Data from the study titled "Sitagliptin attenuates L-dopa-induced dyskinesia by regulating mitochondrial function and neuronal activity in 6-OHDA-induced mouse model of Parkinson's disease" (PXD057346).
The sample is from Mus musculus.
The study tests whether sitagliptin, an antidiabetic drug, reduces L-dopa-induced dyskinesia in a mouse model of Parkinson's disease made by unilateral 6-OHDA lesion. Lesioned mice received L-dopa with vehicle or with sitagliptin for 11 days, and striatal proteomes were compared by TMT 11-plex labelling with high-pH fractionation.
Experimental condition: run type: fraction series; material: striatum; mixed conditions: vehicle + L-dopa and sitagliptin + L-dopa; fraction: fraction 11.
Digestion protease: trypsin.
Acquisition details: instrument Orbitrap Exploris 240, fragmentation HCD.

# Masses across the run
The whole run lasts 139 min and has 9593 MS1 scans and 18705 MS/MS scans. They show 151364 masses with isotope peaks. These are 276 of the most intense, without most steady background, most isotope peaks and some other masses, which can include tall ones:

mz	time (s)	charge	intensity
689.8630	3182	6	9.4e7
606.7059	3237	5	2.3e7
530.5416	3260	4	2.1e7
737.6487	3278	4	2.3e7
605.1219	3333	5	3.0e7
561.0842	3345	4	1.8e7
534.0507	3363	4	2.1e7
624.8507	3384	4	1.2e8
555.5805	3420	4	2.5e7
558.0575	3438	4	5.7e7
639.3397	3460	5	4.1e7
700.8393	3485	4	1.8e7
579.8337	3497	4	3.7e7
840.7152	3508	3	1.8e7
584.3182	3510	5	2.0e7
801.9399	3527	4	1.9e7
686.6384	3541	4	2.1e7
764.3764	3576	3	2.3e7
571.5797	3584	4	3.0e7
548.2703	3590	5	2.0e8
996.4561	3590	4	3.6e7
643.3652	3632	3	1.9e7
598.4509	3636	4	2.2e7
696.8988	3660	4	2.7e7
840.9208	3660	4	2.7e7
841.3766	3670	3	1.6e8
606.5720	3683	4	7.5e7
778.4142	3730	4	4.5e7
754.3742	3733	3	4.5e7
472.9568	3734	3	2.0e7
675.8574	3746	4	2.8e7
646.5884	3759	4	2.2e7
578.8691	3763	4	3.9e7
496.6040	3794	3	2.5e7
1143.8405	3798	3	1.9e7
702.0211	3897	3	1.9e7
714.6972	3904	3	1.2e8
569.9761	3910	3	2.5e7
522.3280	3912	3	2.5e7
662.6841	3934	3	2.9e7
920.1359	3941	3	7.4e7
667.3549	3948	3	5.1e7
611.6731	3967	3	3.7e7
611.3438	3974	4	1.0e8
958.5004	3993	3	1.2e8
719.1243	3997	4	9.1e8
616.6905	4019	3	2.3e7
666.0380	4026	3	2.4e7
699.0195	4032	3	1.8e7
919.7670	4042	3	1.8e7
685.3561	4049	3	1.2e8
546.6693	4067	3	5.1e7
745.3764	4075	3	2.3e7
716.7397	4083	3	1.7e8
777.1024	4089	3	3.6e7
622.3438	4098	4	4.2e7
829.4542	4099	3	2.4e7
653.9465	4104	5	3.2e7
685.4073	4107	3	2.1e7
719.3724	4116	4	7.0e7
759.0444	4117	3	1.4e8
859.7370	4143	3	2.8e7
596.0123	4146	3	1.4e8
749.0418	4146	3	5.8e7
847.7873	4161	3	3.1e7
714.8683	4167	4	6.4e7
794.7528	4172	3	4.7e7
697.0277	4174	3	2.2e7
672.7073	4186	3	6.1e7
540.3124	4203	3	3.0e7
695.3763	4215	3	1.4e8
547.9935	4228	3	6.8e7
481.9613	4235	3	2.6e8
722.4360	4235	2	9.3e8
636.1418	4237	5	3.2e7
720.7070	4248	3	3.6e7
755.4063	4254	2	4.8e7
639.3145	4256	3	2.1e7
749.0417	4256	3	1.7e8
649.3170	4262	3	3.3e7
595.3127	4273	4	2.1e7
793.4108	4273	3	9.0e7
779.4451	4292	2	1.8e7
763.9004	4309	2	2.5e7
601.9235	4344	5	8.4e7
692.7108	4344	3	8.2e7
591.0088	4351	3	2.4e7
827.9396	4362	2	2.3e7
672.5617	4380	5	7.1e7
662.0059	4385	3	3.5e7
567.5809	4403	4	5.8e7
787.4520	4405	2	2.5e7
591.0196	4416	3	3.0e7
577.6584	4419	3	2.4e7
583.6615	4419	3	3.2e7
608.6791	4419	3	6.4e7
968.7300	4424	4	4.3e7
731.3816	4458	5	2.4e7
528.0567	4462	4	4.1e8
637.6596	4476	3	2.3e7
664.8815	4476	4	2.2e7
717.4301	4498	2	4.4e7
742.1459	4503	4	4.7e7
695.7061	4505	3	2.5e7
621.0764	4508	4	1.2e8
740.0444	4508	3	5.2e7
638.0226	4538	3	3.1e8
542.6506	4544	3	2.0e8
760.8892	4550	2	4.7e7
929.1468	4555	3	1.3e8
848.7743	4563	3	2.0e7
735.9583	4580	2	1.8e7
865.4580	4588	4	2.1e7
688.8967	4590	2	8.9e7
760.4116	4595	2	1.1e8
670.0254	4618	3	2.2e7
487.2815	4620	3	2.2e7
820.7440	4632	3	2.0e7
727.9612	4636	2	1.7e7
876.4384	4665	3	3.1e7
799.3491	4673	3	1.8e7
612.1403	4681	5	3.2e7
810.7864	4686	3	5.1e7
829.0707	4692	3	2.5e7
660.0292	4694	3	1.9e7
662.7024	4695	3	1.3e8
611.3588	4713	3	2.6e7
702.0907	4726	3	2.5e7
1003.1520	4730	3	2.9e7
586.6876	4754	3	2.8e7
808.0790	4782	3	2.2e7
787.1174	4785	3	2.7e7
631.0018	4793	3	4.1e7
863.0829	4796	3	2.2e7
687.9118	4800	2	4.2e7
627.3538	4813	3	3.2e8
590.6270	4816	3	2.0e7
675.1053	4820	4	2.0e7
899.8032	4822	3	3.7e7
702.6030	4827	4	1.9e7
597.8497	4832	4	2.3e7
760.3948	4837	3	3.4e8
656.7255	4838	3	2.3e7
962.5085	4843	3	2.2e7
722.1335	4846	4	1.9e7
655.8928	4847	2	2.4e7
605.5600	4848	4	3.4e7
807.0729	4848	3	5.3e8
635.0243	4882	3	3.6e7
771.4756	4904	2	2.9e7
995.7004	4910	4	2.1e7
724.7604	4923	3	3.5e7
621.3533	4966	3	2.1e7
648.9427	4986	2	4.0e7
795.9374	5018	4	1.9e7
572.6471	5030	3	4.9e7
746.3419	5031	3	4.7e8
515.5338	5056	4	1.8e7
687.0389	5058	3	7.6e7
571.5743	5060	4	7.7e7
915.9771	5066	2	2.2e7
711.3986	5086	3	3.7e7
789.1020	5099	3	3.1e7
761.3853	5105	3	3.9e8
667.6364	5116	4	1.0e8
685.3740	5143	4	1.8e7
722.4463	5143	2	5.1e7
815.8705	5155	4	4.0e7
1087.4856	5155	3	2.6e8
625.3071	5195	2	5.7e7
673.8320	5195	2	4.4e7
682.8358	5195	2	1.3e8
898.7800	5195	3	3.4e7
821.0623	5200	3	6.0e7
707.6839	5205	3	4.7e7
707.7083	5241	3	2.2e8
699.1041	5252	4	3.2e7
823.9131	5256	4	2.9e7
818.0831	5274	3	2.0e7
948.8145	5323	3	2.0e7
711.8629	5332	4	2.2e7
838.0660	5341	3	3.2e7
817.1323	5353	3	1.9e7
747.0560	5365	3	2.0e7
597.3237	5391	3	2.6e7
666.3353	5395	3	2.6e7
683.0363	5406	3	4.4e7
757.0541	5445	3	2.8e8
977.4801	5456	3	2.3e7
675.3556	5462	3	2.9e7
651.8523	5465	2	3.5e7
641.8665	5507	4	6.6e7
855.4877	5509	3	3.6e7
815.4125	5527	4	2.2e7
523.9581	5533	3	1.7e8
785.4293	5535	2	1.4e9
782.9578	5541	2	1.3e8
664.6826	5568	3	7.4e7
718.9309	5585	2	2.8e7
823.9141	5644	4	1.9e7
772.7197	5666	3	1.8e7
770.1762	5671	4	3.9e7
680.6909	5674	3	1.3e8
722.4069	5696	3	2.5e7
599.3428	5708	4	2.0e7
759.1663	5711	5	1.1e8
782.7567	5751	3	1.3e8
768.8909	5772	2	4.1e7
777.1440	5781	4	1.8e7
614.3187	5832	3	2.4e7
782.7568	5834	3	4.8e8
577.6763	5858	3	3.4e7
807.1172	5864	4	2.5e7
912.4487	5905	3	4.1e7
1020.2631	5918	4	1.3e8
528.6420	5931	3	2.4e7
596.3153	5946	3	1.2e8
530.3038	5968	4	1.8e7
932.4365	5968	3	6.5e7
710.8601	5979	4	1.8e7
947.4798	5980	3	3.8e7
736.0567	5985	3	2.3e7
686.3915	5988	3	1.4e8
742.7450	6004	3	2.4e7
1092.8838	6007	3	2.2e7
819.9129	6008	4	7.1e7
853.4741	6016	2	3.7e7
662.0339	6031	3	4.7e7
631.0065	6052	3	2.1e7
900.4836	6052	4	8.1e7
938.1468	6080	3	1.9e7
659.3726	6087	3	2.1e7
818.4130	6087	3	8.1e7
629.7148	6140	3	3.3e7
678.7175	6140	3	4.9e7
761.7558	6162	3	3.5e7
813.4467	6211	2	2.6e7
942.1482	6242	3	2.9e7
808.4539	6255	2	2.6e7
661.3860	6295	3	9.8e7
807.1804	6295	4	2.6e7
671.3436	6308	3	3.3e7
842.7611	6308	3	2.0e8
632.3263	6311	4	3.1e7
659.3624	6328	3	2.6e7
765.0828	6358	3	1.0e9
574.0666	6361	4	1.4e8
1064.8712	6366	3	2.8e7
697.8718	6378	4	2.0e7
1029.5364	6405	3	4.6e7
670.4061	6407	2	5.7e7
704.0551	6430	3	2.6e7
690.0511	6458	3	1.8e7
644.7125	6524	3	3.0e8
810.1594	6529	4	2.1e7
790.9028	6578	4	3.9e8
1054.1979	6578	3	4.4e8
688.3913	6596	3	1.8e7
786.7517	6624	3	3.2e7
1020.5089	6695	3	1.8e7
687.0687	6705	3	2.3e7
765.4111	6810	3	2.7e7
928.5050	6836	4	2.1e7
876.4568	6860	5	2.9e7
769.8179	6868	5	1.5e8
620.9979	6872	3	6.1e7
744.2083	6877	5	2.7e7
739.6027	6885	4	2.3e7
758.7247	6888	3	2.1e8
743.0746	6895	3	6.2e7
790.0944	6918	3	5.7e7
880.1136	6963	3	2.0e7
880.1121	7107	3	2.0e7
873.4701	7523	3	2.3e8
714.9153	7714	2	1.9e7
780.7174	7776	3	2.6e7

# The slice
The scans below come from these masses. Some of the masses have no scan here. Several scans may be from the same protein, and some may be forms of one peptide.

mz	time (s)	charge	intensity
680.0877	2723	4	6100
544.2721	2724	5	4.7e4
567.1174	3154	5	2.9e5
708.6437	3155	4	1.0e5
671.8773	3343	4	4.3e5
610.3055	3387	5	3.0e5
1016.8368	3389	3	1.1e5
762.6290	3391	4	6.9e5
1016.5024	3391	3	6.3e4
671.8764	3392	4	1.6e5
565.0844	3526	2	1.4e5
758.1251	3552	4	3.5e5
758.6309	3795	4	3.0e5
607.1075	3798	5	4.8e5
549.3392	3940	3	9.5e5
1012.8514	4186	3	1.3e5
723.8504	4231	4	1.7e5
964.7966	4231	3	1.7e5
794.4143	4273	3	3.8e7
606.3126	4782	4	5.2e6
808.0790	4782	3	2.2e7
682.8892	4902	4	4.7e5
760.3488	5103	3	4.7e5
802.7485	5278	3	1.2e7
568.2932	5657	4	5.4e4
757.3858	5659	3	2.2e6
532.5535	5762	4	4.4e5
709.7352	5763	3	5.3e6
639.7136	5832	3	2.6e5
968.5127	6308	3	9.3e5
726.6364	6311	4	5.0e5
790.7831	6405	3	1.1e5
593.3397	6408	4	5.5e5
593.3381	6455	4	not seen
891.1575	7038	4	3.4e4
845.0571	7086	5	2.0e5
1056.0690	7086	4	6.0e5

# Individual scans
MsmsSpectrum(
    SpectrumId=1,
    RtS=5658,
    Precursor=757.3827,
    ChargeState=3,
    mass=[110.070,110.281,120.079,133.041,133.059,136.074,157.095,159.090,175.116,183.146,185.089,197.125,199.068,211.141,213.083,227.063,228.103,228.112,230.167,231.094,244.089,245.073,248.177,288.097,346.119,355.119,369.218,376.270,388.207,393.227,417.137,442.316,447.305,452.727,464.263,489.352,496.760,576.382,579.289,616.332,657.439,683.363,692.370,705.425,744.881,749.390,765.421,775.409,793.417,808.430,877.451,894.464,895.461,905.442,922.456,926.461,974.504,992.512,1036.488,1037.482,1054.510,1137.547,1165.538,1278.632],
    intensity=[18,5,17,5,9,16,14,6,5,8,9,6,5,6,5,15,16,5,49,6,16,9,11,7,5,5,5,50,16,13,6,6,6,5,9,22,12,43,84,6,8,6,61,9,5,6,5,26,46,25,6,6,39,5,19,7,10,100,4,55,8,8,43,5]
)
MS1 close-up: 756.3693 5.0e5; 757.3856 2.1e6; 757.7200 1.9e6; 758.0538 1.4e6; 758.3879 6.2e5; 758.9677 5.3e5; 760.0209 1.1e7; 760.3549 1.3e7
Explained peaks:
immonium Y: 136.074
int(PS-CO): 157.095
int(LP-CO): 183.146
int(PS): 185.089
int(LP): 211.141
int(TE-H2O): 213.083
int(ED-H2O): 227.063
whole tag: 230.167
int(TE): 231.094
int(DQ): 244.089
int(ED): 245.073
int(PSC): 288.097
int(TED): 346.119
y1: 376.270
b1: 393.227
int(PSCE): 417.137
b2: 464.263
y2: 489.352
y7²⁺: 496.760
y3: 576.382
b3: 579.289
b4: 692.370
y4: 705.425
a5: 765.421
b5-H2O: 775.409
b5: 793.417
y5: 808.430
y6-H2O: 877.451
a6: 894.464
y6: 895.461
b6: 922.456
y7-H2O: 974.504
y7: 992.512
b7: 1037.482
a8: 1137.547
b8: 1165.538
b9: 1278.632
Rank 1: [TMT6plex]-YADLTEDQLPSCESLK[TMT6plex] (very strong)
From: Phosphoglycerate mutase 1 (Pgam1, Q9DBJ1)

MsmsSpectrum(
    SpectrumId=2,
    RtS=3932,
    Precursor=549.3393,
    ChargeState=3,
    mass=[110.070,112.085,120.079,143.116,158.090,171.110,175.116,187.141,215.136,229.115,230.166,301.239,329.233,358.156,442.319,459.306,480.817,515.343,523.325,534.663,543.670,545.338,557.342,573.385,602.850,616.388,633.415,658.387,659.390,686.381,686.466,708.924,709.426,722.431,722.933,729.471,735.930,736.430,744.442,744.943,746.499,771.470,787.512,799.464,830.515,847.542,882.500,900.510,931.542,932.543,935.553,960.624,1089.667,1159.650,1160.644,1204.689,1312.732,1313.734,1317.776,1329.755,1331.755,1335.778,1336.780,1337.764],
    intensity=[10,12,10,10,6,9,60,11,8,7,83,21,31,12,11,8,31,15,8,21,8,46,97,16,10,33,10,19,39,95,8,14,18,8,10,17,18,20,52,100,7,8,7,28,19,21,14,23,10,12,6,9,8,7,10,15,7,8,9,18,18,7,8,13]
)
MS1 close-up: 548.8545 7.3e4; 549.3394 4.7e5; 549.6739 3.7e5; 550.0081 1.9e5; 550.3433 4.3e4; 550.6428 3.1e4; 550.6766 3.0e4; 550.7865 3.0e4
Explained peaks: no assignments
Rank 1: no confident match

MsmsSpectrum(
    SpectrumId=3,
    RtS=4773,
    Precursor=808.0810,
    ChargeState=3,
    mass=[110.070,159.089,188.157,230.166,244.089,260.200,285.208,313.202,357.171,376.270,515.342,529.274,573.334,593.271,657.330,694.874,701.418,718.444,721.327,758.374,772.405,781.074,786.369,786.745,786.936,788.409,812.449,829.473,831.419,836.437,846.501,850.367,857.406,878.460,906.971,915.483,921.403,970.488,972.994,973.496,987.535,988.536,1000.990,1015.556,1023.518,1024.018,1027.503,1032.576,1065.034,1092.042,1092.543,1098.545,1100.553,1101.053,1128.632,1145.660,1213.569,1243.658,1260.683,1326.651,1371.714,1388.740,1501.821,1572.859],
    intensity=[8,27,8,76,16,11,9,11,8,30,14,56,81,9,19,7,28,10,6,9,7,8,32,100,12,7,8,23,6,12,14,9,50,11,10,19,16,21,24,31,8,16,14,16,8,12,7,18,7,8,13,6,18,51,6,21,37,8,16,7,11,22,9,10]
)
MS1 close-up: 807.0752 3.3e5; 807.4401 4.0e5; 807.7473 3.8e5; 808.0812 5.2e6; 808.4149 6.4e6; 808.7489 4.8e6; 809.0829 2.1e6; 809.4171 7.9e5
Explained peaks:
immonium W: 159.089
whole tag: 230.166
int(DQ): 244.089
int(IQD): 357.171
y1: 376.270
y2-NH3: 515.342
b3-CH4SO: 529.274
y6²⁺: 573.334
b3: 593.271
b4-CH4SO: 657.330
y8²⁺: 694.874
y3-NH3: 701.418
y3: 718.444
b4: 721.327
b5-CH4SO: 786.369
parent-CH4SO³⁺: 786.745
y10²⁺: 786.936
y4-NH3: 829.473
y4: 846.501
b5: 850.367
b6-CH4SO: 857.406
y12-NH3²⁺: 906.971
y12²⁺: 915.483
b6: 921.403
b7-CH4SO: 970.488
y13²⁺: 972.994
y13²⁺ iso1: 973.496
y5-NH3: 1015.556
y14²⁺: 1023.518
y14²⁺ iso1: 1024.018
y5: 1032.576
b8-CH4SO: 1098.545
y6-NH3: 1128.632
y6: 1145.660
b9-CH4SO: 1213.569
y7-NH3: 1243.658
y7: 1260.683
b10-CH4SO: 1326.651
y8-NH3: 1371.714
y8: 1388.740
y9: 1501.821
y10: 1572.859
Rank 1: [TMT6plex]-M[Oxidation]TDQEAIQDLWQWRK[TMT6plex] (very strong)
From: Nucleophosmin (Npm1, Q61937)

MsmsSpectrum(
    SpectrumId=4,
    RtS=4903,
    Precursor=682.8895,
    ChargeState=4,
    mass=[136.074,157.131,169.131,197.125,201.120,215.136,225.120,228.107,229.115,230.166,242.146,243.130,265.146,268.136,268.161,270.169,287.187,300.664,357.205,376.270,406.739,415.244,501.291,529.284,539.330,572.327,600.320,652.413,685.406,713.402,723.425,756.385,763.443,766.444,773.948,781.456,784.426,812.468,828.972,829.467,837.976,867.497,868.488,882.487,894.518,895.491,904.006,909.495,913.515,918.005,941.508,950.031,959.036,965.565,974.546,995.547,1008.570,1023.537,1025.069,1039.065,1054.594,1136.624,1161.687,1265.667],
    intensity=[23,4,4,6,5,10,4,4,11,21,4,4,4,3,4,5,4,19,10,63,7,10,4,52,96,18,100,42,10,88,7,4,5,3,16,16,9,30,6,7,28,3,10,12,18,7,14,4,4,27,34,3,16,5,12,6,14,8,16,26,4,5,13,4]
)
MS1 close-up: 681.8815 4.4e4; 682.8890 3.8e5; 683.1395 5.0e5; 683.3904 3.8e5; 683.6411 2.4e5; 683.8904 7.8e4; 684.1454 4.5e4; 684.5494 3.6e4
Explained peaks:
immonium Y: 136.074
int(PV-CO): 169.131
int(PV): 197.125
int(VE-CO): 201.120
int(EL-CO): 215.136
int(EL-H2O): 225.120
int(VE): 229.115
whole tag: 230.166
int(LQ): 242.146
int(EL): 243.130
int(PVA): 268.161
y2²⁺: 270.169
b1: 287.187
y1: 376.270
b2: 415.244
a3: 501.291
b3: 529.284
y2: 539.330
a4: 572.327
b4: 600.320
y3: 652.413
a5: 685.406
b5: 713.402
y10²⁺: 723.425
y4-H2O: 763.443
y11²⁺: 773.948
y4: 781.456
b12²⁺: 784.426
b6: 812.468
y12-H2O²⁺: 828.972
y12-NH3²⁺: 829.467
y12²⁺: 837.976
b14²⁺: 882.487
y13²⁺: 894.518
b15-NH3²⁺: 909.495
a7: 913.515
b15²⁺: 918.005
b7: 941.508
y14-H2O²⁺: 950.031
y14²⁺: 959.036
y6: 965.565
b16²⁺: 974.546
y15²⁺: 1008.570
b17²⁺: 1039.065
b8: 1054.594
y8: 1161.687
Rank 1: [TMT6plex]-GQNALVELQTQRPVALELYK[TMT6plex] (very strong)
From: HBS1-like protein (Hbs1l, Q69ZS7)

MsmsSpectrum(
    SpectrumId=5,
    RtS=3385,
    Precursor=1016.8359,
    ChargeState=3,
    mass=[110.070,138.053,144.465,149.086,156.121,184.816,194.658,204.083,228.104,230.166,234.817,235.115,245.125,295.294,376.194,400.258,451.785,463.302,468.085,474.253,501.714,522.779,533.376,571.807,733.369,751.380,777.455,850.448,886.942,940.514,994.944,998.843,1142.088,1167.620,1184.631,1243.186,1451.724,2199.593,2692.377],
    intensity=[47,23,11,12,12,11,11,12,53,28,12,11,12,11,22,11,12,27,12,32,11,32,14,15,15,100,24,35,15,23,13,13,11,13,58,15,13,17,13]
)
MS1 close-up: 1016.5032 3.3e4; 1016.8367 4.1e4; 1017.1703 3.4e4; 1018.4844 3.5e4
Explained peaks:
immonium H: 110.070
whole tag: 230.166
int(HP): 235.115
int(PF): 245.125
b4²⁺: 376.194
y2: 463.302
b6²⁺: 474.253
b7²⁺: 522.779
b4-H2O: 733.369
b4: 751.380
y5: 777.455
b5: 850.448
y6: 940.514
y8: 1184.631
Rank 1: [TMT6plex]-RSYDVPPPPM[Oxidation]EPDHPFYSNISK[TMT6plex] via the M+1 peak (strong)
From: Phosphoglycerate mutase 1 (Pgam1, Q9DBJ1)

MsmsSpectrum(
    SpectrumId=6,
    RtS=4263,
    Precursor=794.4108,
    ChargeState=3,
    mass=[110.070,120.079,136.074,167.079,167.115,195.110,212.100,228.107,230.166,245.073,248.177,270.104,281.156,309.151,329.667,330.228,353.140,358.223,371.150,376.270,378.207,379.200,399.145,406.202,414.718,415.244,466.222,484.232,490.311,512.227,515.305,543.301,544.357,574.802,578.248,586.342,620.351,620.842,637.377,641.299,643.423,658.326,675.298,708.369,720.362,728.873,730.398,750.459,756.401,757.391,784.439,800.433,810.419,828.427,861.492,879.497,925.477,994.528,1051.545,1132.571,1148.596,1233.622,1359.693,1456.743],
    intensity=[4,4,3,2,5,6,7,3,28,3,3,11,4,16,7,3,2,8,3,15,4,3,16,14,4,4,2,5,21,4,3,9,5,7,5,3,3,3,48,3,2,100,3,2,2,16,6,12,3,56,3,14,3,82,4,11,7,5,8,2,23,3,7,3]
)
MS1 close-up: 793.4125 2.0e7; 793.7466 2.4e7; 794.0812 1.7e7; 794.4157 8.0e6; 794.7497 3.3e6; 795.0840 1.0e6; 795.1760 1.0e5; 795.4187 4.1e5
Explained peaks:
immonium F: 120.079
int(PP-CO): 167.115
int(PP): 195.110
int(PN): 212.100
whole tag: 230.166
int(DQ[Deamidated]): 245.073
int(PGD): 270.104
int(PPN): 309.151
a1: 330.228
b1: 358.223
y1: 376.270
int(PGDQ[Deamidated]): 399.145
int(PPPN): 406.202
b2: 415.244
y2: 490.311
int(PGDQ[Deamidated]I): 512.227
a3: 515.305
b3: 543.301
y8²⁺: 574.802
int(PPNPGD): 578.248
y3-NH3: 620.351
y3: 637.377
b4-NH3: 641.299
b4: 658.326
y11-NH3²⁺: 720.362
y11²⁺: 728.873
y4: 750.459
b5: 757.391
a6: 800.433
b6-H2O: 810.419
b6: 828.427
y5: 879.497
b7: 925.477
y6: 994.528
y7: 1051.545
y8: 1148.596
b10: 1233.622
y10: 1359.693
y11: 1456.743
Rank 1: [TMT6plex]-QGQDVAPPPNPGDQ[Deamidated]IFNK[TMT6plex] (very strong)
From: Microtubule-associated protein RP/EB family member 3 (Mapre3, Q6PER3)

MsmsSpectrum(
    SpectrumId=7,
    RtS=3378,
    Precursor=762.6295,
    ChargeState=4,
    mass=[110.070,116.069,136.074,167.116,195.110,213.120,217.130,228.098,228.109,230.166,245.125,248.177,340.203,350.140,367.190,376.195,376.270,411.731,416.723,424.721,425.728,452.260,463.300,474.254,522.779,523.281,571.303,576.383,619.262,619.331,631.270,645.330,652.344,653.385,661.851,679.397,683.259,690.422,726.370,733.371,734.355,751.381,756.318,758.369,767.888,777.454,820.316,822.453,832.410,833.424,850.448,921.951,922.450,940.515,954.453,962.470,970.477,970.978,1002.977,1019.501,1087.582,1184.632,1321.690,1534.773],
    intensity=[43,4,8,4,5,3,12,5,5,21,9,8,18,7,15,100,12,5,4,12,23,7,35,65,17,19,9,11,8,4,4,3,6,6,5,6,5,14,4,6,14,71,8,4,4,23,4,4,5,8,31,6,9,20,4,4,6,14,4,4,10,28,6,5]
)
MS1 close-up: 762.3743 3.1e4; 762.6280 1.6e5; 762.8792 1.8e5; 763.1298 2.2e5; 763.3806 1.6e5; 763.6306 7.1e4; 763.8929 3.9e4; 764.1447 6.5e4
Explained peaks:
immonium H: 110.070
immonium Y: 136.074
int(PP-CO): 167.116
int(PP): 195.110
int(PF-CO): 217.130
whole tag: 230.166
int(PF): 245.125
int(PDH): 350.140
b4-H2O²⁺: 367.190
b4²⁺: 376.195
y1: 376.270
b5-H2O²⁺: 416.723
b5²⁺: 425.728
y2: 463.300
b6²⁺: 474.254
b7²⁺: 522.779
b7²⁺ iso1: 523.281
b8²⁺: 571.303
y3: 576.383
b3-NH3: 619.331
y9-H2O²⁺: 652.344
int(PPM[Oxidation]EPD): 683.259
y4: 690.422
b4-H2O: 733.371
b4-NH3: 734.355
b4: 751.381
parent-NH3⁴⁺: 758.369
y5: 777.454
a5: 822.453
b5-NH3: 833.424
b5: 850.448
y6: 940.515
y7: 1087.582
y8: 1184.632
y9: 1321.690
Rank 1: [TMT6plex]-RSYDVPPPPM[Oxidation]EPDHPFYSNISK[TMT6plex] (very strong)
From: Phosphoglycerate mutase 1 (Pgam1, Q9DBJ1)

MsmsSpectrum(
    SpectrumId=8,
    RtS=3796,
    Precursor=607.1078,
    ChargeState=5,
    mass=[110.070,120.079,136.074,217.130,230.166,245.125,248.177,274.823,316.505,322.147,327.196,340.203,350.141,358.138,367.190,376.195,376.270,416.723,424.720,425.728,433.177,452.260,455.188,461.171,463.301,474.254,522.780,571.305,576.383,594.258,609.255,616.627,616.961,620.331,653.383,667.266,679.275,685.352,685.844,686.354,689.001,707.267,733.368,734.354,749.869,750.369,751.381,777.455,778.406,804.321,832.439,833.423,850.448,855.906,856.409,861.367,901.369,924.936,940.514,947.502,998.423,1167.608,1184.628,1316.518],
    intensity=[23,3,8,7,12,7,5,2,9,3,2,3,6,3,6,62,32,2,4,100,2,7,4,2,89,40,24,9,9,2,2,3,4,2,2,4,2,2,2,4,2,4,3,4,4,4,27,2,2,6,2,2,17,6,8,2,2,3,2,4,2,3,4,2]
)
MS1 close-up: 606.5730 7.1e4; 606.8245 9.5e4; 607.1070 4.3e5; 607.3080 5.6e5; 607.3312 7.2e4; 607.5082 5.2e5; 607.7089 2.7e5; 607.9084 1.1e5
Compared with scan 7, this peptide measures about 15.99 Da lighter. The peaks in common include scan 7's b7²⁺, b8²⁺, y1, y2, y3, y5, y6 and y8.
Explained peaks:
immonium H: 110.070
immonium F: 120.079
immonium Y: 136.074
int(PF-CO): 217.130
whole tag: 230.166
int(PF): 245.125
int(PDH): 350.141
int(PME): 358.138
b4-H2O²⁺: 367.190
b4²⁺: 376.195
y1: 376.270
b5-H2O²⁺: 416.723
b5²⁺: 425.728
int(PPME): 455.188
y2: 463.301
b6²⁺: 474.254
b7²⁺: 522.780
b8²⁺: 571.305
y3: 576.383
int(PDHPF): 594.258
int(PFYSN): 609.255
b14³⁺: 616.627
b14³⁺ iso1: 616.961
int(PPMEPD): 667.266
b10²⁺: 685.352
int(PMEPDH): 707.267
b4-H2O: 733.368
b4-NH3: 734.354
b11²⁺: 749.869
b11²⁺ iso1: 750.369
b4: 751.381
y5: 777.455
b5-H2O: 832.439
b5-NH3: 833.423
b5: 850.448
b13²⁺: 855.906
b13²⁺ iso1: 856.409
y6: 940.514
b6: 947.502
y8-NH3: 1167.608
y8: 1184.628
Rank 1: [TMT6plex]-RSYDVPPPPMEPDHPFYSNISK[TMT6plex] (very strong)
From: Phosphoglycerate mutase 1 (Pgam1, Q9DBJ1)

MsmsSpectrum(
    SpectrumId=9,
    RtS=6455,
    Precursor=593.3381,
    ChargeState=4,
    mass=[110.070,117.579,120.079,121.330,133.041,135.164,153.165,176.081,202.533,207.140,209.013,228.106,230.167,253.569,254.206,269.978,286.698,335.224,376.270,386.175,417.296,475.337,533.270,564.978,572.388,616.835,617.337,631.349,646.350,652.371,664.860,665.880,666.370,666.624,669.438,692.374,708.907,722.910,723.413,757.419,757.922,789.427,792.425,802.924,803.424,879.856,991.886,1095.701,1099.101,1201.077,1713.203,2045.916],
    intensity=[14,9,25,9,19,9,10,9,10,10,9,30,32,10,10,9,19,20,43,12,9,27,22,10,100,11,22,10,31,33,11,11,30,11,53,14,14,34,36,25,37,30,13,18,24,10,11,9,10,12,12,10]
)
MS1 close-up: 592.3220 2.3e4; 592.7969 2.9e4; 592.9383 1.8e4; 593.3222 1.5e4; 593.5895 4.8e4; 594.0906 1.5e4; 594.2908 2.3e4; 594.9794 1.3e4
Explained peaks:
immonium F: 120.079
immonium C(cam): 133.041
whole tag: 230.167
y3²⁺: 286.698
y4²⁺: 335.224
y1: 376.270
y2: 475.337
y3: 572.388
b9²⁺: 616.835
b10²⁺: 666.370
y4: 669.438
b4: 692.374
b11²⁺: 722.910
b11²⁺ iso1: 723.413
b12²⁺: 802.924
b12²⁺ iso1: 803.424
Rank 1: [TMT6plex]-TVFDEAIRAVLC[Carbamidomethyl]PPPVK[TMT6plex] (very strong)
From: Ras-related C3 botulinum toxin substrate 1 (Rac1, P63001) (or a close relative)

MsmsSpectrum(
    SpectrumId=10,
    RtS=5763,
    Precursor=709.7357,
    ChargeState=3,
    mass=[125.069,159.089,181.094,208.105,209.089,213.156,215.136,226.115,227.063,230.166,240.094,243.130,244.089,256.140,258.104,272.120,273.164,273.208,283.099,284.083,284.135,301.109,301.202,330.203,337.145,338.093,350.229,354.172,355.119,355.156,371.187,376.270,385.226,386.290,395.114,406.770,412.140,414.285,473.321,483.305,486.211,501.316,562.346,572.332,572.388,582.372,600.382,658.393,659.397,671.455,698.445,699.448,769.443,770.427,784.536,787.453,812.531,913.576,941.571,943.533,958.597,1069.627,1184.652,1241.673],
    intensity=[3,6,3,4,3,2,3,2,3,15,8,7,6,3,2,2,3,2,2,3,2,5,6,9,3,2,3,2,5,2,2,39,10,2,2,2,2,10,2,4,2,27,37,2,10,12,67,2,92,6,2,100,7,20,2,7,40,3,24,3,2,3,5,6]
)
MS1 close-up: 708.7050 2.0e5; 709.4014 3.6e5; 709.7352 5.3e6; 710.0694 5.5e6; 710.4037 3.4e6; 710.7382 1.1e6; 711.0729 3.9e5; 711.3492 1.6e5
Explained peaks:
immonium W: 159.089
int(VL): 213.156
int(LE-CO): 215.136
int(QP): 226.115
whole tag: 230.166
int(EQ-H2O): 240.094
int(LE): 243.130
int(QD): 244.089
int(PW-CO): 256.140
int(EQ): 258.104
int(DGV): 272.120
y2-NH3²⁺: 273.164
a1: 273.208
int(PW): 284.135
int(QDG): 301.109
b1: 301.202
y3²⁺: 330.203
int(LEQ): 371.187
y1: 376.270
a2: 386.290
b2: 414.285
a3: 473.321
b3-H2O: 483.305
int(LEQD): 486.211
b3: 501.316
y2: 562.346
a4: 572.388
b4-H2O: 582.372
b4: 600.382
y3: 659.397
a5: 671.455
b5: 699.448
y4-H2O: 769.443
y4-NH3: 770.427
a6: 784.536
y4: 787.453
b6: 812.531
a7: 913.576
b7: 941.571
y6: 943.533
b8: 1069.627
b9: 1184.652
b10: 1241.673
Rank 1: [TMT6plex]-ALSVVLEQDGVQPWK[TMT6plex] (very strong)
From: HBS1-like protein (Hbs1l, Q69ZS7)

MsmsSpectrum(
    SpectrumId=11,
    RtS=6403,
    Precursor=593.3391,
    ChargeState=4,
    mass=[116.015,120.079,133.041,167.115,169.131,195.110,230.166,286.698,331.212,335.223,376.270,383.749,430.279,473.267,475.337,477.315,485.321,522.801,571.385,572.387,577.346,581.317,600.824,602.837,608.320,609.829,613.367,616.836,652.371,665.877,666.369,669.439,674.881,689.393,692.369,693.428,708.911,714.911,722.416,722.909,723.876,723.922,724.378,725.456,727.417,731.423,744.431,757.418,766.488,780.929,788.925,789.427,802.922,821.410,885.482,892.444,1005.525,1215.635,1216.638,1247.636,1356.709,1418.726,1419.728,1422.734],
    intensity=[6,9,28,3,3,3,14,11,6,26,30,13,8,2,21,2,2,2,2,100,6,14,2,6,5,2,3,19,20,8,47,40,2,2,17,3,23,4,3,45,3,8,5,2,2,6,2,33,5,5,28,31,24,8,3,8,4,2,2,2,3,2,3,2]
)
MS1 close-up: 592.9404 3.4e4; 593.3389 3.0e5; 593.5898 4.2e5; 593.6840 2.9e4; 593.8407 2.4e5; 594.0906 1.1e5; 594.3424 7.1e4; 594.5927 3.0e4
The same precursor as scan 9. Shared peaks include scan 9's b11²⁺, b12²⁺, y1, y2, y3, y3²⁺, y4 and y4²⁺.
Explained peaks:
immonium F: 120.079
immonium C(cam): 133.041
int(PP-CO): 167.115
int(PP): 195.110
whole tag: 230.166
y3²⁺: 286.698
b1: 331.212
y4²⁺: 335.223
y1: 376.270
y5²⁺: 383.749
b2: 430.279
y2: 475.337
y3: 572.387
b3: 577.346
b8²⁺: 581.317
b9-NH3²⁺: 608.320
b9²⁺: 616.836
b10²⁺: 666.369
y4: 669.439
b4: 692.369
b11²⁺: 722.909
y5: 766.488
b12²⁺: 802.922
b5: 821.410
b6: 892.444
b7: 1005.525
b9-NH3: 1215.635
b9-NH3 iso1: 1216.638
Rank 1: [TMT6plex]-TVFDEAIRAVLC[Carbamidomethyl]PPPVK[TMT6plex] (very strong)
From: Ras-related C3 botulinum toxin substrate 1 (Rac1, P63001) (or a close relative)

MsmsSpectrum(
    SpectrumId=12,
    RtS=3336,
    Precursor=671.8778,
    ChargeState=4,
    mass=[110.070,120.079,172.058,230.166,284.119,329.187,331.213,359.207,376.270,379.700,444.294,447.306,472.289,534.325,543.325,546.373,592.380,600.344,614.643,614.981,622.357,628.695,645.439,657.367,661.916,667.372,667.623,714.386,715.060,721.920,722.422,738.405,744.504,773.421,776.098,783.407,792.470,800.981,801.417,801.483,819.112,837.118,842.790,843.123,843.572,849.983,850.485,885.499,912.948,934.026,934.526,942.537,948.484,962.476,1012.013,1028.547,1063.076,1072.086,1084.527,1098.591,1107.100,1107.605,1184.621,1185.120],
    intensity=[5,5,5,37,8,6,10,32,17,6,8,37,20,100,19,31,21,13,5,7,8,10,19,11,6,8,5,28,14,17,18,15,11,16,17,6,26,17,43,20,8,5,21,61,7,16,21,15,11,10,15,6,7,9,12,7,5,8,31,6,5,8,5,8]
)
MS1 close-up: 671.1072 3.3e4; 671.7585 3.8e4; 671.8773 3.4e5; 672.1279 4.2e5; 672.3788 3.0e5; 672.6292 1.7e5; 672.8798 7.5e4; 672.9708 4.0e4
Explained peaks:
immonium F: 120.079
whole tag: 230.166
int(PAD): 284.119
a1: 331.213
b1: 359.207
y1: 376.270
a2: 444.294
y2: 447.306
b2: 472.289
y13³⁺: 534.325
b3: 543.325
y3: 546.373
y9²⁺: 592.380
b4: 600.344
b17³⁺: 614.643
b17³⁺ iso1: 614.981
y16³⁺: 628.695
y4: 645.439
b5: 657.367
y10-NH3²⁺: 661.916
parent-H2O⁴⁺: 667.372
parent-NH3⁴⁺: 667.623
b6: 714.386
y21³⁺: 738.405
y5: 744.504
a7: 773.421
y22³⁺: 776.098
b7-H2O: 783.407
y13-NH3²⁺: 792.470
y13²⁺: 800.981
b7: 801.417
y13²⁺ iso1: 801.483
y6: 843.572
y14-NH3²⁺: 849.983
y14-NH3²⁺ iso1: 850.485
y15-NH3²⁺: 885.499
b17-NH3²⁺: 912.948
y16-NH3²⁺: 934.026
y16-NH3²⁺ iso1: 934.526
y16²⁺: 942.537
b18-NH3²⁺: 962.476
b19-NH3²⁺: 1012.013
y20-NH3²⁺: 1063.076
b10: 1084.527
y21-NH3²⁺: 1098.591
y21²⁺: 1107.100
y21²⁺ iso1: 1107.605
Rank 1: [TMT6plex]-ELAGGGSPADGGFRPSRVVVVAK[TMT6plex] (very strong)
From: NAD kinase 2, mitochondrial (Nadk2, Q8C5H8)

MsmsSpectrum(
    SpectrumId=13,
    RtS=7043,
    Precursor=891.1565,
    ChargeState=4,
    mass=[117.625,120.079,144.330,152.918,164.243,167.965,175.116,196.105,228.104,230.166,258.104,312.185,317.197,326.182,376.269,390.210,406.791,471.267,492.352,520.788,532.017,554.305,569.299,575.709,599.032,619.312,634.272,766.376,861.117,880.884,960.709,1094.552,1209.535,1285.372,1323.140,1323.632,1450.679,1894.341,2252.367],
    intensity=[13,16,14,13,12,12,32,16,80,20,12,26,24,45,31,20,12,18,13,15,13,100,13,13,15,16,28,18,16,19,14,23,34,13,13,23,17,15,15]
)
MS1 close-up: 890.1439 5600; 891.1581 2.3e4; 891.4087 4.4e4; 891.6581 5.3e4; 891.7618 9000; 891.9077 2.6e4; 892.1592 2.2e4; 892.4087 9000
Explained peaks: no assignments
Rank 1: unidentified

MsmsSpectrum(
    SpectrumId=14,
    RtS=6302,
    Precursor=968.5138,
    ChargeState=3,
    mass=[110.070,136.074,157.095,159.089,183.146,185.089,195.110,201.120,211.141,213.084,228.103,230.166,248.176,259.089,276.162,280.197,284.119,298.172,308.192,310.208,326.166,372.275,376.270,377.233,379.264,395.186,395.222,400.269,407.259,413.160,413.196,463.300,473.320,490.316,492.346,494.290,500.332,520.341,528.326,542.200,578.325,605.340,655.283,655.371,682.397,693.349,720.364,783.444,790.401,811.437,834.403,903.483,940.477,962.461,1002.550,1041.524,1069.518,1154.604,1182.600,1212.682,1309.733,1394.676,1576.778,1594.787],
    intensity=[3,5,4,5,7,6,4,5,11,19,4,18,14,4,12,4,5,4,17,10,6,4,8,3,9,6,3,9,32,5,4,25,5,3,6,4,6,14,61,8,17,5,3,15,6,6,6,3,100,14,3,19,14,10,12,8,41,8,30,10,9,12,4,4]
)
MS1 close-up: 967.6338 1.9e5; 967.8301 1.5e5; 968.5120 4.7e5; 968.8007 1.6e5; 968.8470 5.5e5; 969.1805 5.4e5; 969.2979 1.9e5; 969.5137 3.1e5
Explained peaks:
int(SP-CO): 157.095
int(LP-CO): 183.146
int(SP): 185.089
int(PP): 195.110
int(IS): 201.120
int(LP): 211.141
int(PD): 213.084
whole tag: 230.166
int(EE): 259.089
int(PGE): 284.119
int(ISP): 298.172
int(PPI): 308.192
int(PIV): 310.208
int(LPD): 326.166
a2: 372.275
y1: 376.270
int(ISPP): 395.222
b2: 400.269
int(PPIV): 407.259
int(PGEE): 413.160
int(PDIS): 413.196
y2: 463.300
a3: 500.332
int(PPIVI): 520.341
b3: 528.326
int(PGEEE): 542.200
y3: 578.325
int(PGEEEL): 655.283
y10²⁺: 655.371
b5: 682.397
y4: 693.349
a6: 783.444
y5: 790.401
b6: 811.437
y6: 903.483
b7: 940.477
y7: 1002.550
a8: 1041.524
b8: 1069.518
a9: 1154.604
b9: 1182.600
y9: 1212.682
y10: 1309.733
b11: 1394.676
b13-H2O: 1576.778
b13: 1594.787
Rank 1: [TMT6plex]-GLQPGEEELPDISPPIVIPDDSK[TMT6plex] (very strong)
From: Ubiquitin carboxyl-terminal hydrolase 13 (Usp13, Q5BKP2)

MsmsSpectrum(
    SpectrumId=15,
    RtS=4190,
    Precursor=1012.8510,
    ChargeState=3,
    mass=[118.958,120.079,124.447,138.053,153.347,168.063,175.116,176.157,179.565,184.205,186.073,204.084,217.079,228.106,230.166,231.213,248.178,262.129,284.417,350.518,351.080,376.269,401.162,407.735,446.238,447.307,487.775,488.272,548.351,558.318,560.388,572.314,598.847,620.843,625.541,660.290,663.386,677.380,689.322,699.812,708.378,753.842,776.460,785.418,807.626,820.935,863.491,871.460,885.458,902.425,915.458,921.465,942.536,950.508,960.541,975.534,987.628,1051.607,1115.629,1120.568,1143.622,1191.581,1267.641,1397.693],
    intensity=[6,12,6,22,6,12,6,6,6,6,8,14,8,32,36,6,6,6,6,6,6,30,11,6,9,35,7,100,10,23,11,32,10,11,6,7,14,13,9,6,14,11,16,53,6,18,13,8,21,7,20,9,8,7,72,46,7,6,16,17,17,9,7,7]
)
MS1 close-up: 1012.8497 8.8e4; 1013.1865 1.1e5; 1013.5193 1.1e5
Explained peaks:
immonium F: 120.079
int(TD): 217.079
whole tag: 230.166
y1: 376.269
int(PSSE): 401.162
b2: 446.238
y2: 447.307
b5²⁺: 488.272
y3: 560.388
b7²⁺: 572.314
b8²⁺: 620.843
b9²⁺: 677.380
y5: 776.460
b11²⁺: 785.418
b12²⁺: 820.935
y6: 863.491
b13²⁺: 885.458
y7-H2O: 942.536
y7: 960.541
b5: 975.534
a7: 1115.629
y8: 1120.568
b7: 1143.622
y9: 1267.641
Rank 1: [TMT6plex]-TDK[TMT6plex]GDPAPITDAEFC[Carbamidomethyl]PSSEIAK[TMT6plex] (very strong)
From: Pleckstrin homology domain-containing family G member 3 (Plekhg3, Q4VAC9)

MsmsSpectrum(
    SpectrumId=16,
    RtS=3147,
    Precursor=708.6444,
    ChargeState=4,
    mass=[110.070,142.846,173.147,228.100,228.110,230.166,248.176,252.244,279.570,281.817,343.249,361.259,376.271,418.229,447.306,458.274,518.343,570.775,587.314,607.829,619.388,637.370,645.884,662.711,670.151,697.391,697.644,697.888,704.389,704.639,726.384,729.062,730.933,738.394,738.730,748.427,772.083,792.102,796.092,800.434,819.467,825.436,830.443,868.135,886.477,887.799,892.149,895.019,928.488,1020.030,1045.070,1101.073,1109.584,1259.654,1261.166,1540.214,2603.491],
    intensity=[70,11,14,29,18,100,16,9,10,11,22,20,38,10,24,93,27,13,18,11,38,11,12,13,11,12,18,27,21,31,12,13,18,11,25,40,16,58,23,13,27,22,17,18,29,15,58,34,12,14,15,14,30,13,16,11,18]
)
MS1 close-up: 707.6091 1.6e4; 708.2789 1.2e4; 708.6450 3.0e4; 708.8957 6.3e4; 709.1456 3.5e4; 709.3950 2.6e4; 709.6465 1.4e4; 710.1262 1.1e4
Explained peaks:
immonium H: 110.070
whole tag: 230.166
b1: 343.249
y1: 376.271
y2: 447.306
b2: 458.274
y3: 518.343
b8-NH3²⁺: 570.775
b3: 587.314
y4: 619.388
y8-NH3²⁺: 637.370
y8²⁺: 645.884
parent-NH3⁴⁺: 704.389
parent-NH3⁴⁺ iso1: 704.639
b4-NH3: 726.384
y10²⁺: 730.933
b16³⁺: 738.394
b16³⁺ iso1: 738.730
y5: 748.427
b17³⁺: 772.083
y18³⁺: 792.102
y6: 819.467
y19³⁺: 830.443
y14²⁺: 895.019
y16²⁺: 1045.070
Rank 1: [TMT6plex]-LN[Deamidated]ERHYGGLTGLNK[TMT6plex]AETAAK[TMT6plex] (very strong)
From: Phosphoglycerate mutase 1 (Pgam1, Q9DBJ1) (or a close relative)

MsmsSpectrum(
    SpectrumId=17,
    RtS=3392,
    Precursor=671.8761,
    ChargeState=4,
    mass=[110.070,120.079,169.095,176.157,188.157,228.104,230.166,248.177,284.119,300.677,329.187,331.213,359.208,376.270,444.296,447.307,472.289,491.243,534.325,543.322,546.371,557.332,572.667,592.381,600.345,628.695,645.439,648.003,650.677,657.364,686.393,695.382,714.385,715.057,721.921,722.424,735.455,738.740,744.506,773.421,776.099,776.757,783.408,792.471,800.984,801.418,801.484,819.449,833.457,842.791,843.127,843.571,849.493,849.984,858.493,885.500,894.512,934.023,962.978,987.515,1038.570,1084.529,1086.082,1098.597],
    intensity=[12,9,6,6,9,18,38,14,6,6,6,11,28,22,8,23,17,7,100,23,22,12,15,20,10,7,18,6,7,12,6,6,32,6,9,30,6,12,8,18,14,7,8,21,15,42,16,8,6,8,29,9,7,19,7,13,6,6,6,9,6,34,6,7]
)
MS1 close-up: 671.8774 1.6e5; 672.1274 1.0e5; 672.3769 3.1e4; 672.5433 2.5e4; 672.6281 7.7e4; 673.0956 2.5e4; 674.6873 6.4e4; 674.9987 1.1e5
Same precursor as scan 12. Recurring here: that scan's y4, y5, y6, y9²⁺, y13²⁺, y13³⁺, y16³⁺ and y22³⁺.
Explained peaks:
immonium F: 120.079
int(PA): 169.095
whole tag: 230.166
int(PAD): 284.119
a1: 331.213
b1: 359.208
y1: 376.270
a2: 444.296
y2: 447.307
b2: 472.289
y13³⁺: 534.325
b3: 543.322
y3: 546.371
y14³⁺: 572.667
y9²⁺: 592.381
b4: 600.345
y16³⁺: 628.695
y4: 645.439
b5: 657.364
a6: 686.393
b6: 714.385
y11-NH3²⁺: 735.455
y5: 744.506
a7: 773.421
y22³⁺: 776.099
b7-H2O: 783.408
y13-NH3²⁺: 792.471
y13²⁺: 800.984
b7: 801.418
y13²⁺ iso1: 801.484
y6: 843.571
y14-H2O²⁺: 849.493
y14-NH3²⁺: 849.984
y14²⁺: 858.493
y15-NH3²⁺: 885.500
y16-NH3²⁺: 934.023
b10: 1084.529
y21-NH3²⁺: 1098.597
Rank 1: [TMT6plex]-ELAGGGSPADGGFRPSRVVVVAK[TMT6plex] (very strong)
From: NAD kinase 2, mitochondrial (Nadk2, Q8C5H8)

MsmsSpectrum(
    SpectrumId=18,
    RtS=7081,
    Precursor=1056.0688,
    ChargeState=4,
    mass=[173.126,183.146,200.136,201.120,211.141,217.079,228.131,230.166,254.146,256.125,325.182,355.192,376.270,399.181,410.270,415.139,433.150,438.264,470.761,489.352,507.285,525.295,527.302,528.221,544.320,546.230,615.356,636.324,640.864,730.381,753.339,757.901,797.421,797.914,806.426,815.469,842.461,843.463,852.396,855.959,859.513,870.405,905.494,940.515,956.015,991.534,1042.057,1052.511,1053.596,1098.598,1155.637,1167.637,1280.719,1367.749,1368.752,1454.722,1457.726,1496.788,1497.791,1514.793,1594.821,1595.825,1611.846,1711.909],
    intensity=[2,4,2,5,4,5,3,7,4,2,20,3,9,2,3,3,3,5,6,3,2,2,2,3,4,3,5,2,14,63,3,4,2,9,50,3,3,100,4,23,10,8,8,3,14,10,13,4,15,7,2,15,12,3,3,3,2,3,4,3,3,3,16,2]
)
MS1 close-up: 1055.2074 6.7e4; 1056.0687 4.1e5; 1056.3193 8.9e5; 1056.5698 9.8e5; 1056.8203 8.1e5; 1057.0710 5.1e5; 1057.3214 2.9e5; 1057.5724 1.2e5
Explained peaks:
int(IS-CO): 173.126
int(IP-CO): 183.146
int(IN-CO): 200.136
int(IS): 201.120
int(IP): 211.141
int(SE): 217.079
int(IN): 228.131
whole tag: 230.166
int(PIN): 325.182
y1: 376.270
int(SETD): 433.150
int(IPIN): 438.264
y2: 489.352
int(PINIS): 525.295
b4: 544.320
b5: 615.356
b6: 730.381
y11²⁺: 757.901
y12-H2O²⁺: 797.421
y12-NH3²⁺: 797.914
y12²⁺: 806.426
a7: 815.469
b7: 843.463
y13²⁺: 855.959
y5: 859.513
y14²⁺: 905.494
b8: 940.515
y15²⁺: 956.015
y16²⁺: 991.534
y17²⁺: 1042.057
b9: 1053.596
y18²⁺: 1098.598
b10: 1167.637
b11: 1280.719
b12: 1367.749
b12 iso1: 1368.752
b13: 1496.788
b13 iso1: 1497.791
y11: 1514.793
y12-NH3: 1594.821
y12-NH3 iso1: 1595.825
y12: 1611.846
Rank 1: [TMT6plex]-VGSAADIPINISETDLSLLTATVVPPSGREEPC[Carbamidomethyl]LLK[TMT6plex] (very strong)
From: Filamin-A (Flna, Q8BTM8)

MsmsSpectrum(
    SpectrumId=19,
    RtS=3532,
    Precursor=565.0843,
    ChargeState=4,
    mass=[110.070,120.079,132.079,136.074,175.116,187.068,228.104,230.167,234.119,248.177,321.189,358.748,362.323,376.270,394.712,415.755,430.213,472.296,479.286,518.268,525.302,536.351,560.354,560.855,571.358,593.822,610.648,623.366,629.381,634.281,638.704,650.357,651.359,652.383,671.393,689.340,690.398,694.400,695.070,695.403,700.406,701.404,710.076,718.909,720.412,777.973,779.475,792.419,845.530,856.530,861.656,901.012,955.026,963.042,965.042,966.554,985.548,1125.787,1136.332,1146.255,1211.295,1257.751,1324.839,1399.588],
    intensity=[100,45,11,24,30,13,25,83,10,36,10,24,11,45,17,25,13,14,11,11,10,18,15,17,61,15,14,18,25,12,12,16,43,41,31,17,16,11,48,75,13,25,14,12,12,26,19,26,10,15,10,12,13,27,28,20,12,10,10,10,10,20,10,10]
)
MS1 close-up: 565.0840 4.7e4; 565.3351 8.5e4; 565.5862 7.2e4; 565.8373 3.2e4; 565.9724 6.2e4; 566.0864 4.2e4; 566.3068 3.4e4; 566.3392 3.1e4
Explained peaks: no assignments
Rank 1: unidentified

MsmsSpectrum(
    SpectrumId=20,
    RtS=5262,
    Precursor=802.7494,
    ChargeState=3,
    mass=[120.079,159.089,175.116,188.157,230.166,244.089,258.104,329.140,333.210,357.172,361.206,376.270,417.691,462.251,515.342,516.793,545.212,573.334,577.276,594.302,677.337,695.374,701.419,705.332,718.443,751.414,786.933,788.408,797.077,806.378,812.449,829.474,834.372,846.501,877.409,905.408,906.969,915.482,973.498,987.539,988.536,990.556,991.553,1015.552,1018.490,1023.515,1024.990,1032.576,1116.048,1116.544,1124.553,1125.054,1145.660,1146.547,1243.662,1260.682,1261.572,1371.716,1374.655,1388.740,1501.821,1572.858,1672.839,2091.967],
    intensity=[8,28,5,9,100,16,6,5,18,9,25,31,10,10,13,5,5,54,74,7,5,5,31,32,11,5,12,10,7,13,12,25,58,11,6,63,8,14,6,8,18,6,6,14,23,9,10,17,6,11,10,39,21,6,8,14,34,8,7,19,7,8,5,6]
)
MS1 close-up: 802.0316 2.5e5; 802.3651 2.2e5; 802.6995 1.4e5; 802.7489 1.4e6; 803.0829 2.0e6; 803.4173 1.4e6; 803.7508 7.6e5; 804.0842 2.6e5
Relative to scan 3, this peptide measures about 15.99 Da lighter. Shared peaks include that scan's y6²⁺, y7, y8, y9, y10, y10²⁺, y12²⁺ and y14²⁺. Moved by the same mass: scan 3's b3 to 577.276, b4 to 705.332, b5 to 834.372, b6 to 905.408.
Explained peaks:
immonium W: 159.089
whole tag: 230.166
int(DQ): 244.089
int(QE): 258.104
int(QEA): 329.140
a1: 333.210
int(IQD): 357.172
b1: 361.206
y1: 376.270
b2: 462.251
y2-NH3: 515.342
y5²⁺: 516.793
y6²⁺: 573.334
b3: 577.276
a4: 677.337
y3-NH3: 701.419
b4: 705.332
y3: 718.443
y9²⁺: 751.414
y10²⁺: 786.933
parent-NH3³⁺: 797.077
a5: 806.378
y4-NH3: 829.474
b5: 834.372
y4: 846.501
a6: 877.409
b6: 905.408
y12-NH3²⁺: 906.969
y12²⁺: 915.482
y5-NH3: 1015.552
b7: 1018.490
y14²⁺: 1023.515
y5: 1032.576
y6: 1145.660
b8: 1146.547
y7-NH3: 1243.662
y7: 1260.682
b9: 1261.572
y8-NH3: 1371.716
b10: 1374.655
y8: 1388.740
y9: 1501.821
y10: 1572.858
Rank 1: [TMT6plex]-MTDQEAIQDLWQWRK[TMT6plex] (very strong)
From: Nucleophosmin (Npm1, Q61937)

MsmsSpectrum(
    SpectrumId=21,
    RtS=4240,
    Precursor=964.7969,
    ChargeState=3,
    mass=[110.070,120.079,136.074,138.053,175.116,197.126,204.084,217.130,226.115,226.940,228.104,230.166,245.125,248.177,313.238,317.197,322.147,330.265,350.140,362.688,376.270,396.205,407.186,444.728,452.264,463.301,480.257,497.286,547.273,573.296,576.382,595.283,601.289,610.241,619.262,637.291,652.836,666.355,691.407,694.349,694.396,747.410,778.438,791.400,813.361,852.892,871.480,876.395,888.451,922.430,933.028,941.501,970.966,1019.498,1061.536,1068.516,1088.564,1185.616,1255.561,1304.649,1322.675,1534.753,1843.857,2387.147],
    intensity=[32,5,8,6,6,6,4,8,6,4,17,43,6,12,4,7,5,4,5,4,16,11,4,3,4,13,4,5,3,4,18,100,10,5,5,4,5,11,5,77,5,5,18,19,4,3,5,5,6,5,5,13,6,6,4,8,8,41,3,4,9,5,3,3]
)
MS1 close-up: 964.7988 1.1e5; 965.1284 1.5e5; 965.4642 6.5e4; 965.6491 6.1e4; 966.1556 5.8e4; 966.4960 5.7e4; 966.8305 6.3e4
Relative to scan 7, this peptide measures about 155.12 Da lighter. The peaks in common include scan 7's y1, y2 and y3.
Explained peaks:
immonium H: 110.070
immonium F: 120.079
immonium Y: 136.074
int(VP): 197.126
int(PF-CO): 217.130
whole tag: 230.166
int(PF): 245.125
b1: 317.197
int(PDH): 350.140
y1: 376.270
a2: 452.264
y2: 463.301
b2: 480.257
y3: 576.382
b3: 595.283
int(PFYSN[Deamidated]): 610.241
y9-H2O²⁺: 652.836
a4: 666.355
y4: 691.407
b4: 694.349
y5: 778.438
b5: 791.400
b6: 888.451
y6: 941.501
y7: 1088.564
y8: 1185.616
y9: 1322.675
y11: 1534.753
Rank 1: [TMT6plex]-SYDVPPPPM[Oxidation]EPDHPFYSN[Deamidated]ISK[TMT6plex] (very strong)
From: Phosphoglycerate mutase 1 (Pgam1, Q9DBJ1)

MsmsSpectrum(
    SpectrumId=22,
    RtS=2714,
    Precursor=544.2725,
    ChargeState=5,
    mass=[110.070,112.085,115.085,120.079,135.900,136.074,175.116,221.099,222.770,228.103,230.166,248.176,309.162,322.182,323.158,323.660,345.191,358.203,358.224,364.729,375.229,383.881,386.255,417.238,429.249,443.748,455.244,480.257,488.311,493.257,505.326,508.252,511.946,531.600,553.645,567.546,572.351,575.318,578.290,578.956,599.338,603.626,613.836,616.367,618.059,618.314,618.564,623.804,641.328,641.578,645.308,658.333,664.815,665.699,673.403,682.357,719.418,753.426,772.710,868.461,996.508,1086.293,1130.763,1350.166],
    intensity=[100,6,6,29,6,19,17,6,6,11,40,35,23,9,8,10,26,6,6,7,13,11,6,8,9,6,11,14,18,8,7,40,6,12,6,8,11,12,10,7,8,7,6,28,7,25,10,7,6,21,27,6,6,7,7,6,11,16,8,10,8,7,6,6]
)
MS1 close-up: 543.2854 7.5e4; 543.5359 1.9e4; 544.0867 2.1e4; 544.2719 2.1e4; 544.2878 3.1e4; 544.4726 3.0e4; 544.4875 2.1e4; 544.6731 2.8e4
Explained peaks:
immonium H: 110.070
immonium R-NH3: 112.085
immonium F: 120.079
immonium Y: 136.074
y1: 175.116
whole tag: 230.166
b3²⁺: 323.158
b1: 345.191
y3-NH3: 358.203
y3: 375.229
b5³⁺: 383.881
b7³⁺: 455.244
a2: 480.257
y4: 488.311
b8³⁺: 493.257
int(FK[TMT6plex]): 505.326
b2: 508.252
b9³⁺: 531.600
int(K[TMT6plex]VD): 572.351
b5²⁺: 575.318
y5-NH3: 599.338
y5: 616.367
b3: 645.308
b7²⁺: 682.357
int(FK[TMT6plex]VD): 719.418
y6: 753.426
y8: 996.508
Rank 1: [TMT6plex]-DYHFK[TMT6plex]VDNDENEHQLSLR (very strong)
From: Nucleophosmin (Npm1, Q61937)

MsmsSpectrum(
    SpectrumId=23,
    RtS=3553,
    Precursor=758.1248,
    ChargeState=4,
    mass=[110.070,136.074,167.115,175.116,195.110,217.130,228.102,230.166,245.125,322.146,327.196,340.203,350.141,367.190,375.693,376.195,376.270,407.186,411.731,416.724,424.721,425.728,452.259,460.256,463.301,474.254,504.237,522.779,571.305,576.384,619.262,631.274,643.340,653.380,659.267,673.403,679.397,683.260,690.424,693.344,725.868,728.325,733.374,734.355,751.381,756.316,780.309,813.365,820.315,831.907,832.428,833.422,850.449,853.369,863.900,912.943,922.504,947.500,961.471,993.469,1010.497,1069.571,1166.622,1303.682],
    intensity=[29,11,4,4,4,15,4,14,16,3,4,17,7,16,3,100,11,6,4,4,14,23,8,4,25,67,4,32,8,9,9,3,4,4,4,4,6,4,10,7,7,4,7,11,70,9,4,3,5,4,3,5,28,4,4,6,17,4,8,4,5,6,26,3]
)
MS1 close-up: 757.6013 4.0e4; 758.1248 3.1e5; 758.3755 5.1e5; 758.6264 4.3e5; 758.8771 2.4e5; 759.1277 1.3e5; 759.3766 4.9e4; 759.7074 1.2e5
Against scan 7, this peptide measures about 18.02 Da lighter. Recurring here: scan 7's b5²⁺, b6²⁺, b7²⁺, b8²⁺, y1, y2, y3 and y4. Shifted by that mass: that scan's y6 to 922.504, y7 to 1069.571, y8 to 1166.622, y9 to 1303.682.
Explained peaks:
immonium H: 110.070
immonium Y: 136.074
int(PP-CO): 167.115
int(PP): 195.110
int(PF-CO): 217.130
whole tag: 230.166
int(PF): 245.125
int(PDH): 350.141
b4-H2O²⁺: 367.190
b4²⁺: 376.195
y1: 376.270
b5-H2O²⁺: 416.724
b5²⁺: 425.728
y2: 463.301
b6²⁺: 474.254
b7²⁺: 522.779
b8²⁺: 571.305
y3: 576.384
y9-H2O²⁺: 643.340
y4-NH3: 673.403
int(PPM[Oxidation]EPD): 683.260
y4: 690.424
b10²⁺: 693.344
b4-H2O: 733.374
b4-NH3: 734.355
b4: 751.381
b5-NH3: 833.422
b5: 850.449
b13²⁺: 863.900
y6: 922.504
b6: 947.500
y15-CH4SO²⁺: 961.471
y15²⁺: 993.469
parent³⁺: 1010.497
y7: 1069.571
y8: 1166.622
y9: 1303.682
Rank 1: [TMT6plex]-RSYDVPPPPM[Oxidation]EPDHPFYS[Dehydrated]NISK[TMT6plex] (strong)
From: Phosphoglycerate mutase 1 (Pgam1, Q9DBJ1)

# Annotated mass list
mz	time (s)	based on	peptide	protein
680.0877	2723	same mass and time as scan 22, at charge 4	[TMT6plex]-DYHFK[TMT6plex]VDNDENEHQLSLR	Npm1
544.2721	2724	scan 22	[TMT6plex]-DYHFK[TMT6plex]VDNDENEHQLSLR	Npm1
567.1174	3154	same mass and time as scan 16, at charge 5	[TMT6plex]-LN[Deamidated]ERHYGGLTGLNK[TMT6plex]AETAAK[TMT6plex]	Pgam1 (or a close relative)
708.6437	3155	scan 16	[TMT6plex]-LN[Deamidated]ERHYGGLTGLNK[TMT6plex]AETAAK[TMT6plex]	Pgam1 (or a close relative)
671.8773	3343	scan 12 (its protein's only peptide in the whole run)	[TMT6plex]-ELAGGGSPADGGFRPSRVVVVAK[TMT6plex]	Nadk2 (rests on one peptide)
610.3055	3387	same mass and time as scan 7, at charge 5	[TMT6plex]-RSYDVPPPPM[Oxidation]EPDHPFYSNISK[TMT6plex]	Pgam1
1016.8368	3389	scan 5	[TMT6plex]-RSYDVPPPPM[Oxidation]EPDHPFYSNISK[TMT6plex] via the M+1 peak	Pgam1
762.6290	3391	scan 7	[TMT6plex]-RSYDVPPPPM[Oxidation]EPDHPFYSNISK[TMT6plex]	Pgam1
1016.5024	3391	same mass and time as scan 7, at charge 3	[TMT6plex]-RSYDVPPPPM[Oxidation]EPDHPFYSNISK[TMT6plex]	Pgam1
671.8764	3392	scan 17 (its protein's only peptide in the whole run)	[TMT6plex]-ELAGGGSPADGGFRPSRVVVVAK[TMT6plex]	Nadk2 (rests on one peptide)
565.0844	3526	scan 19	unassigned	-
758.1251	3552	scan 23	[TMT6plex]-RSYDVPPPPM[Oxidation]EPDHPFYS[Dehydrated]NISK[TMT6plex]	Pgam1
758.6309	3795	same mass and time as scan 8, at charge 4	[TMT6plex]-RSYDVPPPPMEPDHPFYSNISK[TMT6plex]	Pgam1
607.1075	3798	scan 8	[TMT6plex]-RSYDVPPPPMEPDHPFYSNISK[TMT6plex]	Pgam1
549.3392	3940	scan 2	unassigned	-
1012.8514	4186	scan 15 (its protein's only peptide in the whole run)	[TMT6plex]-TDK[TMT6plex]GDPAPITDAEFC[Carbamidomethyl]PSSEIAK[TMT6plex]	Plekhg3 (rests on one peptide)
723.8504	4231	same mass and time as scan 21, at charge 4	[TMT6plex]-SYDVPPPPM[Oxidation]EPDHPFYSN[Deamidated]ISK[TMT6plex]	Pgam1
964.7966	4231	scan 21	[TMT6plex]-SYDVPPPPM[Oxidation]EPDHPFYSN[Deamidated]ISK[TMT6plex]	Pgam1
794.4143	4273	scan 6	[TMT6plex]-QGQDVAPPPNPGDQ[Deamidated]IFNK[TMT6plex]	Mapre3
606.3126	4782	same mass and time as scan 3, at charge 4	[TMT6plex]-M[Oxidation]TDQEAIQDLWQWRK[TMT6plex]	Npm1
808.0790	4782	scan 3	[TMT6plex]-M[Oxidation]TDQEAIQDLWQWRK[TMT6plex]	Npm1
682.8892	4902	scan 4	[TMT6plex]-GQNALVELQTQRPVALELYK[TMT6plex]	Hbs1l
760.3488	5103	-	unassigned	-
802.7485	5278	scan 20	[TMT6plex]-MTDQEAIQDLWQWRK[TMT6plex]	Npm1
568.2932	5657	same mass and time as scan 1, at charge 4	[TMT6plex]-YADLTEDQLPSCESLK[TMT6plex]	Pgam1
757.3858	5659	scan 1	[TMT6plex]-YADLTEDQLPSCESLK[TMT6plex]	Pgam1
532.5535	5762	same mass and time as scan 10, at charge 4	[TMT6plex]-ALSVVLEQDGVQPWK[TMT6plex]	Hbs1l
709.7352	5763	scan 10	[TMT6plex]-ALSVVLEQDGVQPWK[TMT6plex]	Hbs1l
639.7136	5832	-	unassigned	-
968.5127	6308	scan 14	[TMT6plex]-GLQPGEEELPDISPPIVIPDDSK[TMT6plex]	Usp13
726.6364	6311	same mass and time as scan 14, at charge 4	[TMT6plex]-GLQPGEEELPDISPPIVIPDDSK[TMT6plex]	Usp13
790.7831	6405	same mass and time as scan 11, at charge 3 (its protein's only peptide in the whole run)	[TMT6plex]-TVFDEAIRAVLC[Carbamidomethyl]PPPVK[TMT6plex]	Rac1 (or a close relative) (rests on one peptide)
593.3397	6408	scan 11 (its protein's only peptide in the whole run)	[TMT6plex]-TVFDEAIRAVLC[Carbamidomethyl]PPPVK[TMT6plex]	Rac1 (or a close relative) (rests on one peptide)
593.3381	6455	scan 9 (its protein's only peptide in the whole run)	[TMT6plex]-TVFDEAIRAVLC[Carbamidomethyl]PPPVK[TMT6plex]	Rac1 (or a close relative) (rests on one peptide)
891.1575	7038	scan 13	unassigned	-
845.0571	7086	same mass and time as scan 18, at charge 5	[TMT6plex]-VGSAADIPINISETDLSLLTATVVPPSGREEPC[Carbamidomethyl]LLK[TMT6plex]	Flna
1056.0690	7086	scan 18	[TMT6plex]-VGSAADIPINISETDLSLLTATVVPPSGREEPC[Carbamidomethyl]LLK[TMT6plex]	Flna

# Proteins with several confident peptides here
- Scans 1, 5, 7, 8, 16, 21 and 23: 4 peptides of Phosphoglycerate mutase 1 (Pgam1, Q9DBJ1). These scans cover residues 87-106, 117-138 and 142-157 of its 254 residues. 1 of the peptides could also come from a close relative.
- Scans 3, 20 and 22: 2 peptides of Nucleophosmin (Npm1, Q61937). These scans cover residues 28-45 and 276-290 of its 292 residues.
- Scans 4 and 10: 2 peptides of HBS1-like protein (Hbs1l, Q69ZS7). These scans cover residues 111-125 and 636-655 of its 682 residues.